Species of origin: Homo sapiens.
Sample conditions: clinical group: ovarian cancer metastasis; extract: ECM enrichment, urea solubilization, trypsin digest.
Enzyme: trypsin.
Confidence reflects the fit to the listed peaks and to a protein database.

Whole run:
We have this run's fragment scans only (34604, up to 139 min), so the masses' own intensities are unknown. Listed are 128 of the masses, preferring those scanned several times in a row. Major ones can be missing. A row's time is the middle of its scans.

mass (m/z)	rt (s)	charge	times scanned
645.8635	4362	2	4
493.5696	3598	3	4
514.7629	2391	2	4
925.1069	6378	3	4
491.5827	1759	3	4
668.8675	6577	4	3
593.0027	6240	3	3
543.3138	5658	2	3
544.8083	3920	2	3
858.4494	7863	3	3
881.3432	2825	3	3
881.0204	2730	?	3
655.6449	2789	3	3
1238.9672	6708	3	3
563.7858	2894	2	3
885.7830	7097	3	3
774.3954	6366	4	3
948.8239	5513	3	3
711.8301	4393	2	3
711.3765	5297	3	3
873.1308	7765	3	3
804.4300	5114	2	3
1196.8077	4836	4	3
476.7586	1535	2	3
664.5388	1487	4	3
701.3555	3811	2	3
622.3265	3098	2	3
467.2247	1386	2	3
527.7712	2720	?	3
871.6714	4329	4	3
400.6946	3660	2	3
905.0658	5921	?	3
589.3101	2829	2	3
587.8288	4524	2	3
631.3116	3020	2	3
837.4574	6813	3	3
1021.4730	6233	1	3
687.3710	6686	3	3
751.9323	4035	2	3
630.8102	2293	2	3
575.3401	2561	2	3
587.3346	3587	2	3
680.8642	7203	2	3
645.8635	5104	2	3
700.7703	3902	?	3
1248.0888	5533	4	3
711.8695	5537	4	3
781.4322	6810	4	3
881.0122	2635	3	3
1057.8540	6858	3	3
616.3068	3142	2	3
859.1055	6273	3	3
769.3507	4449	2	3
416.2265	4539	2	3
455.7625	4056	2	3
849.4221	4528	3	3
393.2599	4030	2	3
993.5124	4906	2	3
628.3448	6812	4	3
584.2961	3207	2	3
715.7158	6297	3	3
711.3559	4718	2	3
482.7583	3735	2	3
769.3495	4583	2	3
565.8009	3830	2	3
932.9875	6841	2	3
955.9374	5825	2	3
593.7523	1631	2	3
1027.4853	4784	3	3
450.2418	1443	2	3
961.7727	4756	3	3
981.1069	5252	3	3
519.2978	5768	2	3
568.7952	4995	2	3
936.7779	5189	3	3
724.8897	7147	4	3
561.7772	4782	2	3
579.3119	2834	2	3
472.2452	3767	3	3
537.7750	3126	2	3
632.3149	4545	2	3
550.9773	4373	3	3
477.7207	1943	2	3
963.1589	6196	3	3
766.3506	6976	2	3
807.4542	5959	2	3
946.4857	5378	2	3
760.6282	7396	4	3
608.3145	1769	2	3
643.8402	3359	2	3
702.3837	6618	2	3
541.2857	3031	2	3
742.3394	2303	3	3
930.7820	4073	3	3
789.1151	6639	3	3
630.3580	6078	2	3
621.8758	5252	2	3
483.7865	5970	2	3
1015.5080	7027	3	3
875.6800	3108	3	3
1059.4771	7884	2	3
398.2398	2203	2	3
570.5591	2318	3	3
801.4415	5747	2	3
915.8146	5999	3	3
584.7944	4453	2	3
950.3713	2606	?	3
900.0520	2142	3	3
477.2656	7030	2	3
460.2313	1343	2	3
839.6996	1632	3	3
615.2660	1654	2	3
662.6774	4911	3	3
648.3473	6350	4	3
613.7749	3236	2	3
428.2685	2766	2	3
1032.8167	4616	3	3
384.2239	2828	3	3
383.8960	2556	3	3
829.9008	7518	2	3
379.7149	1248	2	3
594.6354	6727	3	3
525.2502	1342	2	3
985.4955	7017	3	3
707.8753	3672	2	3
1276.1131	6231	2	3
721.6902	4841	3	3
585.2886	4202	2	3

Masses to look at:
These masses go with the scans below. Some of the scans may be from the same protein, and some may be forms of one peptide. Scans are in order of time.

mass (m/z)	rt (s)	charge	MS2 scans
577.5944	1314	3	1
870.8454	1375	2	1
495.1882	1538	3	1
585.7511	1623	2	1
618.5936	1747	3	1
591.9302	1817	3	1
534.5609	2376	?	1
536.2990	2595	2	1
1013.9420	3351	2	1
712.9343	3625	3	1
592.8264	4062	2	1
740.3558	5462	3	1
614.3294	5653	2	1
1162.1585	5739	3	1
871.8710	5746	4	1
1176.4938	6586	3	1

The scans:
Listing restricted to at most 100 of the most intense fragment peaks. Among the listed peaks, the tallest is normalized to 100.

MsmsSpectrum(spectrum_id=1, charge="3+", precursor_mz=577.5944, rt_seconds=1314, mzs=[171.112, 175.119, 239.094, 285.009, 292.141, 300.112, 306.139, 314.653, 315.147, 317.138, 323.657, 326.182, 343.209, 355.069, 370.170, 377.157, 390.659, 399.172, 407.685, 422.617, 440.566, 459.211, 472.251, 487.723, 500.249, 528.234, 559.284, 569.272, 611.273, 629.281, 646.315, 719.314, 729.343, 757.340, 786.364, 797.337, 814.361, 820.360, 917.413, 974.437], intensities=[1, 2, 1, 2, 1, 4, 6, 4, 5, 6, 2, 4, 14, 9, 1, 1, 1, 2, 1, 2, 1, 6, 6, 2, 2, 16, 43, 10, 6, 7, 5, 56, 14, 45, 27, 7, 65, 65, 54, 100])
Call: C[Carbamidomethyl]RPNTQGPTC[Carbamidomethyl]SEPAR
Posterior probability: 0.99
Protein: Laminin subunit alpha-5 (LAMA5, O15230)
Peaks accounted for:
175.119 → y1
343.209 → y3
472.251 → y4
559.284 → y5
719.314 → y6
820.360 → y7
917.413 → y8
459.211 → y8(2+)
974.437 → y9
487.723 → y9(2+)
317.138 → b2
528.234 → b4
629.281 → b5
315.147 → b5(2+)
757.340 → b6
814.361 → b7
407.685 → b7(2+)
326.182 → y3-17
300.112 → b2-17
611.273 → b5-18
306.139 → b5-18(2+)
370.170 → b6-18(2+)
797.337 → b7-17
399.172 → b7-17(2+)
729.343 → a6
786.364 → a7

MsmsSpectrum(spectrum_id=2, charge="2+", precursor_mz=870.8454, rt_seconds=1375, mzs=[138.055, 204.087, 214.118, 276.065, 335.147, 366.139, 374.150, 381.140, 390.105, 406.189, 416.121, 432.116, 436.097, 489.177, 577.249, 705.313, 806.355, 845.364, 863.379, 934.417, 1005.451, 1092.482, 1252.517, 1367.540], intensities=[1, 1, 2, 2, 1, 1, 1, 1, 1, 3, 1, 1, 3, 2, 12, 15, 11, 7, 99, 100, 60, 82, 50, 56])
Call: VNC[Carbamidomethyl]DC[Carbamidomethyl]SAAGTQGNAC[Carbamidomethyl]R
Posterior probability: 0.99
Protein: Laminin subunit alpha-5 (LAMA5, O15230)
Peaks accounted for:
335.147 → y2
406.189 → y3
577.249 → y5
705.313 → y6
806.355 → y7
863.379 → y8
934.417 → y9
1005.451 → y10
1092.482 → y11
1252.517 → y12
1367.540 → y13
214.118 → b2
374.150 → b3
489.177 → b4
845.364 → y8-18
276.065 → internal C[Carbamidomethyl]D
390.105 → internal NC[Carbamidomethyl]D
436.097 → internal C[Carbamidomethyl]DC[Carbamidomethyl]

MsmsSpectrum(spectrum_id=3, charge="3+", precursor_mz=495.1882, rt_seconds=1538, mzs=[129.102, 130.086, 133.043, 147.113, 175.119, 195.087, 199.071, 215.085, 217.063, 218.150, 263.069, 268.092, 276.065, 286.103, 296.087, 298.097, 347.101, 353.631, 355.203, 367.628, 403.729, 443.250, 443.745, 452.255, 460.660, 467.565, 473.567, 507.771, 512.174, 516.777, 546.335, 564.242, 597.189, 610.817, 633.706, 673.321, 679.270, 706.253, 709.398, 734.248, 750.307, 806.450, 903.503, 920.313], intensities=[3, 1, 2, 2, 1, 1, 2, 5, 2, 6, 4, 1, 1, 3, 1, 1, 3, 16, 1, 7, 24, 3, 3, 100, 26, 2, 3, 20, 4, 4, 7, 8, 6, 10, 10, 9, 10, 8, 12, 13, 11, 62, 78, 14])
Call: C[Pyro-carbamidomethyl]VC[Carbamidomethyl]HGHADAC[Carbamidomethyl]DAK
Posterior probability: 0.70
Protein: Laminin subunit alpha-5 (LAMA5, O15230), if the peptide is right
Peaks accounted for:
147.113 → y1
218.150 → y2
564.242 → y5
679.270 → y6
750.307 → y7
597.189 → b5
734.248 → b6
367.628 → b6(2+)
920.313 → b8
460.660 → b8(2+)
633.706 → b11(2+)
129.102 → y1-18
130.086 → y1-17
215.085 → a2
706.253 → a6
347.101 → internal DAC[Carbamidomethyl]
133.043 → immonium C(cam)

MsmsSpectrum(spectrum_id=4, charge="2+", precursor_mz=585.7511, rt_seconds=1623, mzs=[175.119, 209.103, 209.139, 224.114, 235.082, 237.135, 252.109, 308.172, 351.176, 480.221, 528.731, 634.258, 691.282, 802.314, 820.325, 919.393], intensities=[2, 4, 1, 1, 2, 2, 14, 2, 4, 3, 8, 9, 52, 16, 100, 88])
Call: [Carbamyl]-AHVEGPSC[Carbamidomethyl]DR
Posterior probability: 0.85
Protein: Laminin subunit alpha-5 (LAMA5, O15230)
Peaks accounted for:
175.119 → y1
634.258 → y5
691.282 → y6
820.325 → y7
919.393 → y8
528.731 → y9(2+)
252.109 → b2
351.176 → b3
480.221 → b4
802.314 → y7-18
224.114 → a2
209.139 → internal HV-28
237.135 → internal HV

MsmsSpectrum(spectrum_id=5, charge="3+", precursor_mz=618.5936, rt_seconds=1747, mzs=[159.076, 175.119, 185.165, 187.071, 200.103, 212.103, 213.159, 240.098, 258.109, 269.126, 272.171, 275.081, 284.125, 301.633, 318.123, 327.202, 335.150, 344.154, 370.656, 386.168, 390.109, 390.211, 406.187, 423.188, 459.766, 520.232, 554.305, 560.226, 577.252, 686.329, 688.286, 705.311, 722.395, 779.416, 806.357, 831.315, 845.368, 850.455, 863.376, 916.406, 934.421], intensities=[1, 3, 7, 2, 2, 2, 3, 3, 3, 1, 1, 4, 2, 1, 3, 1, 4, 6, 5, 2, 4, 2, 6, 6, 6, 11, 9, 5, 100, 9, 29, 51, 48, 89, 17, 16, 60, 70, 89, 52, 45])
Against scan 2, this peptide measures about 113.08 Da heavier. Shared peaks include that scan's y2, y3, y5, y6, y7, y8 and y9. Shifted by that mass: that scan's b2 to 327.202 (b3 here).
Call: IVNC[Carbamidomethyl]DC[Carbamidomethyl]SAAGTQGNAC[Carbamidomethyl]R
Posterior probability: 0.99
Protein: Laminin subunit alpha-5 (LAMA5, O15230)
Peaks accounted for:
175.119 → y1
335.150 → y2
406.187 → y3
520.232 → y4
577.252 → y5
705.311 → y6
806.357 → y7
863.376 → y8
934.421 → y9
213.159 → b2
327.202 → b3
318.123 → y2-17
560.226 → y5-17
688.286 → y6-17
845.368 → y8-18
423.188 → y8-18(2+)
916.406 → y9-18
831.315 → b7-18
185.165 → a2
159.076 → internal SA
200.103 → internal AAG
275.081 → internal NC[Carbamidomethyl]
344.154 → internal GTQG
390.109 → internal NC[Carbamidomethyl]D

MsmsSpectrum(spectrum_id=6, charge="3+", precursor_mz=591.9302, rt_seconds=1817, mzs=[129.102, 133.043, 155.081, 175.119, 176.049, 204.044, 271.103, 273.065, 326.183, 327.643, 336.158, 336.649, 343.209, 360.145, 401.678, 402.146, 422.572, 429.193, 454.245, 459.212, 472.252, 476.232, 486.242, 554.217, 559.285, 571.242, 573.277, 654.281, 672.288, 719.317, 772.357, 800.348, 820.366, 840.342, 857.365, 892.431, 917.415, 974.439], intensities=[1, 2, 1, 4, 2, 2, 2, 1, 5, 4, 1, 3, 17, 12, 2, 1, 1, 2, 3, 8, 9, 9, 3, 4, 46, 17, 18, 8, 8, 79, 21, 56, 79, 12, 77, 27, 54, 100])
Relative to scan 1, this peptide measures about 43.01 Da heavier. The peaks in common include that scan's y3, y4, y5, y6, y7, y8, y8(2+) and y9. Shifted by that mass, divided by the ion's charge: scan 1's b2 to 360.145, b4 to 571.242, b5 to 672.288, b5(2+) to 336.649, b6 to 800.348.
Call: [Carbamyl]-C[Carbamidomethyl]RPNTQGPTC[Carbamidomethyl]SEPAR
Posterior probability: 0.90
Protein: Laminin subunit alpha-5 (LAMA5, O15230)
Peaks accounted for:
175.119 → y1
343.209 → y3
472.252 → y4
559.285 → y5
719.317 → y6
820.366 → y7
917.415 → y8
459.212 → y8(2+)
974.439 → y9
204.044 → b1
360.145 → b2
571.242 → b4
672.288 → b5
336.649 → b5(2+)
800.348 → b6
857.365 → b7
429.193 → b7(2+)
326.183 → y3-17
454.245 → y4-18
401.678 → y7-18(2+)
554.217 → b4-17
654.281 → b5-18
327.643 → b5-18(2+)
840.342 → b7-17
176.049 → a1
772.357 → a6
155.081 → internal GP
133.043 → immonium C(cam)

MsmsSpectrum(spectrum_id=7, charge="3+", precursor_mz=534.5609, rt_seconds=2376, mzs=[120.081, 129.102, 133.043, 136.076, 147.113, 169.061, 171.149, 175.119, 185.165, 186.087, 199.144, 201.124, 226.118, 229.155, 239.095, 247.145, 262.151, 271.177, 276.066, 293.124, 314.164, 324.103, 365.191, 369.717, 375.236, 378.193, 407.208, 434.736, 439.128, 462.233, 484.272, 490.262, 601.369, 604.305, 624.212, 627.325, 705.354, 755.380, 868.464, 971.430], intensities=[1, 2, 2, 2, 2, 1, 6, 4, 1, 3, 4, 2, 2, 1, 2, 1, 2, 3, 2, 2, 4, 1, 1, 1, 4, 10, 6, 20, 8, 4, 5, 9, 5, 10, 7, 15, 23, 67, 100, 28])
Call: GQYC[Carbamidomethyl]DIC[Carbamidomethyl]TAANSNK
Posterior probability: 0.90
Protein: Laminin subunit alpha-5 (LAMA5, O15230)
Peaks accounted for:
147.113 → y1
462.233 → y4
604.305 → y6
705.354 → y7
186.087 → b2
624.212 → b5
129.102 → y1-18
169.061 → b2-17
133.043 → immonium C(cam)
136.076 → immonium Y

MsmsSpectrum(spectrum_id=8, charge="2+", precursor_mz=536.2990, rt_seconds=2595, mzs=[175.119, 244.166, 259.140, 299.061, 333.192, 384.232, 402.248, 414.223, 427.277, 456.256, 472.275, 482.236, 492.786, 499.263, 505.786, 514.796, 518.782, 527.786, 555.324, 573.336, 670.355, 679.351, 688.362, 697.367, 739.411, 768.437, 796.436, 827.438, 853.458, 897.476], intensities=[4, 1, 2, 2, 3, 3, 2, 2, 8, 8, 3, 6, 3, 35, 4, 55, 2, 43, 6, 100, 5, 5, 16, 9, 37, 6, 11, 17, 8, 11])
Call: [Carbamyl]-ALRDPTVTR
Posterior probability: 0.85
Protein: Laminin subunit alpha-5 (LAMA5, O15230)
Peaks accounted for:
175.119 → y1
573.336 → y5
688.362 → y6
384.232 → b3
499.263 → b4
697.367 → b6
796.436 → b7
897.476 → b8
259.140 → y2-17
555.324 → y5-18
670.355 → y6-18
827.438 → y7-17
414.223 → y7-17(2+)
482.236 → b4-17
679.351 → b6-18
768.437 → a7
527.786 → precursor-17(2+)

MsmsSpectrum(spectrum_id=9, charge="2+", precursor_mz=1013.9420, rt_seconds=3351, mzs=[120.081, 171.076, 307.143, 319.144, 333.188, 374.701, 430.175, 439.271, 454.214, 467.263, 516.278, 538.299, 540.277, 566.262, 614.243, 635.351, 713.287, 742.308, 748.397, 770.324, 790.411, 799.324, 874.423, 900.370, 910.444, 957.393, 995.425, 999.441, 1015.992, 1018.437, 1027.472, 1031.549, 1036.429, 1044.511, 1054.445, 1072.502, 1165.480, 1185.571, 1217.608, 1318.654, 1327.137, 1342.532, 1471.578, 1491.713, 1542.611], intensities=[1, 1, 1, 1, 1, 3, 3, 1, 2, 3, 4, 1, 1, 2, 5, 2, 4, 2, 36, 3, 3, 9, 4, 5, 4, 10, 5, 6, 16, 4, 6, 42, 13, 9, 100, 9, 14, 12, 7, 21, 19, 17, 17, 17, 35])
Call: GTLGGVAEC[Carbamidomethyl]QPGTGQC[Carbamidomethyl]FC[Carbamidomethyl]K
Posterior probability: 0.99
Protein: Laminin subunit alpha-5 (LAMA5, O15230)
Peaks accounted for:
307.143 → y2
454.214 → y3
614.243 → y4
742.308 → y5
799.324 → y6
900.370 → y7
957.393 → y8
1054.445 → y9
1342.532 → y11
1471.578 → y12
1542.611 → y13
1036.429 → y9-18
1165.480 → y10-17
467.263 → b6-18
538.299 → b7-18
120.081 → immonium F

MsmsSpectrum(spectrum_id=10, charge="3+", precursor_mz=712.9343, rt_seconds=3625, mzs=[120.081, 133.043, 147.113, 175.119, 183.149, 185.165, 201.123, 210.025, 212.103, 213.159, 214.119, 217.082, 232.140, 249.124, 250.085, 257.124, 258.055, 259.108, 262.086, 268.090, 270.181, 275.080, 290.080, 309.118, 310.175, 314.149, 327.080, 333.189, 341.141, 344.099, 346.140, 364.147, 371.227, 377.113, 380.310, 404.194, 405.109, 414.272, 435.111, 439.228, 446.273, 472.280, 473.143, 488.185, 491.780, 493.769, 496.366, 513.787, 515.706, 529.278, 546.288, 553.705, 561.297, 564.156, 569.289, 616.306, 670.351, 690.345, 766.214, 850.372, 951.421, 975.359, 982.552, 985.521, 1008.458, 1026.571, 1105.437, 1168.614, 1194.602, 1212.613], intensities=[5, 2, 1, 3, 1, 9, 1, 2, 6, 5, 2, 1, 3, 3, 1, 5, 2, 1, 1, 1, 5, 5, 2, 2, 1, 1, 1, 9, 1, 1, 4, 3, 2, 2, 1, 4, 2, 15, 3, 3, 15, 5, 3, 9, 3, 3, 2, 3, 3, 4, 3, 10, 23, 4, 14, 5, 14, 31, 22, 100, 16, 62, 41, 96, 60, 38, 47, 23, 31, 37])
Call: C[Carbamidomethyl]NC[Carbamidomethyl]ESDFTDGTC[Carbamidomethyl]EDLTGR
Posterior probability: 0.99
Protein: Laminin subunit alpha-5 (LAMA5, O15230)
Peaks accounted for:
175.119 → y1
232.140 → y2
333.189 → y3
446.273 → y4
561.297 → y5
690.345 → y6
850.372 → y7
951.421 → y8
1008.458 → y9
275.080 → b2
435.111 → b3
564.156 → b4
766.214 → b6
258.055 → b2-17
133.043 → a1
217.082 → internal ES
249.124 → internal FT
262.086 → internal TC[Carbamidomethyl]
290.080 → internal C[Carbamidomethyl]E
377.113 → internal C[Carbamidomethyl]ES
405.109 → internal C[Carbamidomethyl]ED
120.081 → immonium F

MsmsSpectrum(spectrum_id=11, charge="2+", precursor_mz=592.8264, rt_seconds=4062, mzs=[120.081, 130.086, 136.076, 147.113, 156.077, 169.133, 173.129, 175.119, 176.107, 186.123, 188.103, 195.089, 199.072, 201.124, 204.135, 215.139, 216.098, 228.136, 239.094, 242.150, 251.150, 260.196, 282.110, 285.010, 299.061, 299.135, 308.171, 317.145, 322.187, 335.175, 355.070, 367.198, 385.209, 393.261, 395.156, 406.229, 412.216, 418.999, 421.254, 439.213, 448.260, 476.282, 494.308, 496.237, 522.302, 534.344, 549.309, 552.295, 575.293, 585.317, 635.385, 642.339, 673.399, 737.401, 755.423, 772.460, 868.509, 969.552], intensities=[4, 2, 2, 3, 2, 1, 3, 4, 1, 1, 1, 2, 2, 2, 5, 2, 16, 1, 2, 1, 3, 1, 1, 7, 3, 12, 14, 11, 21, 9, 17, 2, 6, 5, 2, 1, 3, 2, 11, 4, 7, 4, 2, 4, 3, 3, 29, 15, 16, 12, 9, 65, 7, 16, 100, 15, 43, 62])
Call: TNTLLGHLMGK
Posterior probability: 0.99
Protein: Laminin subunit alpha-5 (LAMA5, O15230)
Peaks accounted for:
147.113 → y1
204.135 → y2
335.175 → y3
448.260 → y4
585.317 → y5
642.339 → y6
755.423 → y7
868.509 → y8
969.552 → y9
216.098 → b2
317.145 → b3
737.401 → b7
130.086 → y1-17
186.123 → y2-18
199.072 → b2-17
299.135 → b3-18
412.216 → b4-18
188.103 → a2
195.089 → internal GH
215.139 → internal TL
251.150 → internal HL
308.171 → internal LGH
421.254 → internal LLGH
439.213 → internal GHLM

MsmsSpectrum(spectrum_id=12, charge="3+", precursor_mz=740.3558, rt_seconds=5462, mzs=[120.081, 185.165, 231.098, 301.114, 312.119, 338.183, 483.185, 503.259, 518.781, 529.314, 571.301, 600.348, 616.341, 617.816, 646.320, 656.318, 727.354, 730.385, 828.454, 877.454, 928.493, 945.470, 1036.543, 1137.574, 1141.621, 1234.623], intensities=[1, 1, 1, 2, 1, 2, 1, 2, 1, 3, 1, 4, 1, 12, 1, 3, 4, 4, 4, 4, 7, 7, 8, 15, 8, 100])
Call: EEAGGGFSLHPPYFNLAEGAR
Posterior probability: 0.90
Protein: Laminin subunit alpha-5 (LAMA5, O15230)
Peaks accounted for:
503.259 → y5
616.341 → y6
730.385 → y7
877.454 → y8
1137.574 → y10
1234.623 → y11
617.816 → y11(2+)
945.470 → y18(2+)
312.119 → b3-18
483.185 → b6-18
231.098 → a2
338.183 → internal SLH
120.081 → immonium F

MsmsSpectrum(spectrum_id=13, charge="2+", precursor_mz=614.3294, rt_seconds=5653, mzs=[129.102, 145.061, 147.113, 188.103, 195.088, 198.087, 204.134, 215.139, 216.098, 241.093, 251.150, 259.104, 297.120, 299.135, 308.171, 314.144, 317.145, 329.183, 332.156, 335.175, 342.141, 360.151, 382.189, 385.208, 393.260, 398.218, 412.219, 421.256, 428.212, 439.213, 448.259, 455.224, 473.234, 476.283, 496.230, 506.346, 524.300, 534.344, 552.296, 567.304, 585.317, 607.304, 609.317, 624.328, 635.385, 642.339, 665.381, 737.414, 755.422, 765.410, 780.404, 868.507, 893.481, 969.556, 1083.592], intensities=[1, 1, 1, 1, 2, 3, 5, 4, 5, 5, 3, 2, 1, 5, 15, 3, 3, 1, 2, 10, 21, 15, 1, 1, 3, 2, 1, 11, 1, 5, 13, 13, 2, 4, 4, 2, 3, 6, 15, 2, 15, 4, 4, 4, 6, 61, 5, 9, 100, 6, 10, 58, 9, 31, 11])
Relative to scan 11, this peptide measures about 43.01 Da heavier. Recurring here: scan 11's y2, y3, y4, y5, y6, y7, y8 and y9. Moved by the same mass: scan 11's b2 to 259.104, b3 to 360.151, b7 to 780.404.
Call: [Carbamyl]-TNTLLGHLMGK
Posterior probability: 0.90
Protein: Laminin subunit alpha-5 (LAMA5, O15230)
Peaks accounted for:
147.113 → y1
204.134 → y2
335.175 → y3
448.259 → y4
585.317 → y5
642.339 → y6
755.422 → y7
868.507 → y8
969.556 → y9
1083.592 → y10
145.061 → b1
259.104 → b2
360.151 → b3
473.234 → b4
780.404 → b7
893.481 → b8
129.102 → y1-18
241.093 → b2-18
342.141 → b3-18
455.224 → b4-18
382.189 → b7-17(2+)
332.156 → a3
188.103 → internal NT-28
195.088 → internal GH
198.087 → internal NT-18
215.139 → internal TL
216.098 → internal NT
251.150 → internal HL
308.171 → internal LGH
329.183 → internal NTL
421.256 → internal LLGH
439.213 → internal GHLM

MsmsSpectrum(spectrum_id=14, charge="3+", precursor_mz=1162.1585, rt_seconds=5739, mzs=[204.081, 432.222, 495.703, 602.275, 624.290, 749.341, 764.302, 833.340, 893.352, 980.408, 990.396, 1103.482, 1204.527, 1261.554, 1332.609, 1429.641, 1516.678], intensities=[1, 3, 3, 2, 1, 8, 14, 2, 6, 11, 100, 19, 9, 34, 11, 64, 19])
Call: C[Carbamidomethyl]APGYFHFPLC[Carbamidomethyl]QLC[Carbamidomethyl]GC[Carbamidomethyl]SPAGTLPEGC[Carbamidomethyl]DEAGR
Posterior probability: 0.90
Protein: Laminin subunit alpha-5 (LAMA5, O15230)
Peaks accounted for:
432.222 → y4
764.302 → y7
893.352 → y8
990.396 → y9
495.703 → y9(2+)
1103.482 → y10
1204.527 → y11
1261.554 → y12
1429.641 → y14
1516.678 → y15
833.340 → b7
980.408 → b8
204.081 → a2
602.275 → internal PGYFH
749.341 → internal PGYFHF

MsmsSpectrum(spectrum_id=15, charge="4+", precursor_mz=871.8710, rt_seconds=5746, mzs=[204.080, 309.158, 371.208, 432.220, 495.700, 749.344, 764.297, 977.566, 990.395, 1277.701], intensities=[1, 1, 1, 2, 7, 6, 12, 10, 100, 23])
Same neutral mass as scan 14, at another charge and at about the same time. Shared peaks include scan 14's y4, y7, y9 and y9(2+).
Call: C[Carbamidomethyl]APGYFHFPLC[Carbamidomethyl]QLC[Carbamidomethyl]GC[Carbamidomethyl]SPAGTLPEGC[Carbamidomethyl]DEAGR
Posterior probability: 0.60
Protein: Laminin subunit alpha-5 (LAMA5, O15230), if the peptide is right
Peaks accounted for:
432.220 → y4
764.297 → y7
990.395 → y9
495.700 → y9(2+)
204.080 → a2
749.344 → internal PGYFHF

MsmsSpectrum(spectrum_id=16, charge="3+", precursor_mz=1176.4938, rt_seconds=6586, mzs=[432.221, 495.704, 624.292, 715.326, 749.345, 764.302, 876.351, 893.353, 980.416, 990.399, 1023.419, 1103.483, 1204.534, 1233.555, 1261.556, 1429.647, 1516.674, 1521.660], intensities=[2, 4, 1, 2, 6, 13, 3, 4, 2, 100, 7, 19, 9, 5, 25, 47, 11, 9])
Call: [Carbamyl]-C[Carbamidomethyl]APGYFHFPLC[Carbamidomethyl]QLC[Carbamidomethyl]GC[Carbamidomethyl]SPAGTLPEGC[Carbamidomethyl]DEAGR
Posterior probability: 0.35
Protein: Laminin subunit alpha-5 (LAMA5, O15230), if the peptide is right
Peaks accounted for:
432.221 → y4
764.302 → y7
893.353 → y8
990.399 → y9
495.704 → y9(2+)
1103.483 → y10
1204.534 → y11
1261.556 → y12
1429.647 → y14
715.326 → y14(2+)
1516.674 → y15
876.351 → b7
1023.419 → b8
1233.555 → b10
1521.660 → b12
749.345 → internal PGYFHF

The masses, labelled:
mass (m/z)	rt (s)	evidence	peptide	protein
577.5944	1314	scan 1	C[Carbamidomethyl]RPNTQGPTC[Carbamidomethyl]SEPAR	LAMA5
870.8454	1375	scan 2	VNC[Carbamidomethyl]DC[Carbamidomethyl]SAAGTQGNAC[Carbamidomethyl]R	LAMA5
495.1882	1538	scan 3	C[Pyro-carbamidomethyl]VC[Carbamidomethyl]HGHADAC[Carbamidomethyl]DAK (uncertain)	LAMA5, if the peptide is right
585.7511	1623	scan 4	[Carbamyl]-AHVEGPSC[Carbamidomethyl]DR	LAMA5
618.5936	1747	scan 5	IVNC[Carbamidomethyl]DC[Carbamidomethyl]SAAGTQGNAC[Carbamidomethyl]R	LAMA5
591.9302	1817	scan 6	[Carbamyl]-C[Carbamidomethyl]RPNTQGPTC[Carbamidomethyl]SEPAR	LAMA5
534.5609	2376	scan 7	GQYC[Carbamidomethyl]DIC[Carbamidomethyl]TAANSNK	LAMA5
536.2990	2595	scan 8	[Carbamyl]-ALRDPTVTR	LAMA5
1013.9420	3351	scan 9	GTLGGVAEC[Carbamidomethyl]QPGTGQC[Carbamidomethyl]FC[Carbamidomethyl]K	LAMA5
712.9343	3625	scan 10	C[Carbamidomethyl]NC[Carbamidomethyl]ESDFTDGTC[Carbamidomethyl]EDLTGR	LAMA5
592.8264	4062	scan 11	TNTLLGHLMGK	LAMA5
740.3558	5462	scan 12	EEAGGGFSLHPPYFNLAEGAR	LAMA5
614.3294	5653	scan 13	[Carbamyl]-TNTLLGHLMGK	LAMA5
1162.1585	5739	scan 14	C[Carbamidomethyl]APGYFHFPLC[Carbamidomethyl]QLC[Carbamidomethyl]GC[Carbamidomethyl]SPAGTLPEGC[Carbamidomethyl]DEAGR	LAMA5
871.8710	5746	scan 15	C[Carbamidomethyl]APGYFHFPLC[Carbamidomethyl]QLC[Carbamidomethyl]GC[Carbamidomethyl]SPAGTLPEGC[Carbamidomethyl]DEAGR (uncertain)	LAMA5, if the peptide is right
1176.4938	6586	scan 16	[Carbamyl]-C[Carbamidomethyl]APGYFHFPLC[Carbamidomethyl]QLC[Carbamidomethyl]GC[Carbamidomethyl]SPAGTLPEGC[Carbamidomethyl]DEAGR (only a guess)	LAMA5, if the peptide is right

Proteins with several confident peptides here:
- Scans 1, 2, 4, 5, 6, 7, 8, 9, 10, 11, 12, 13 and 14: 11 peptides of Laminin subunit alpha-5 (LAMA5, O15230). These scans cover residues 37-57, 100-113, 266-285, 429-446, 491-507, 574-604, 748-757, 782-800 and 850-864 of its 3695 residues. Scans 3, 15 and 16 may belong here too.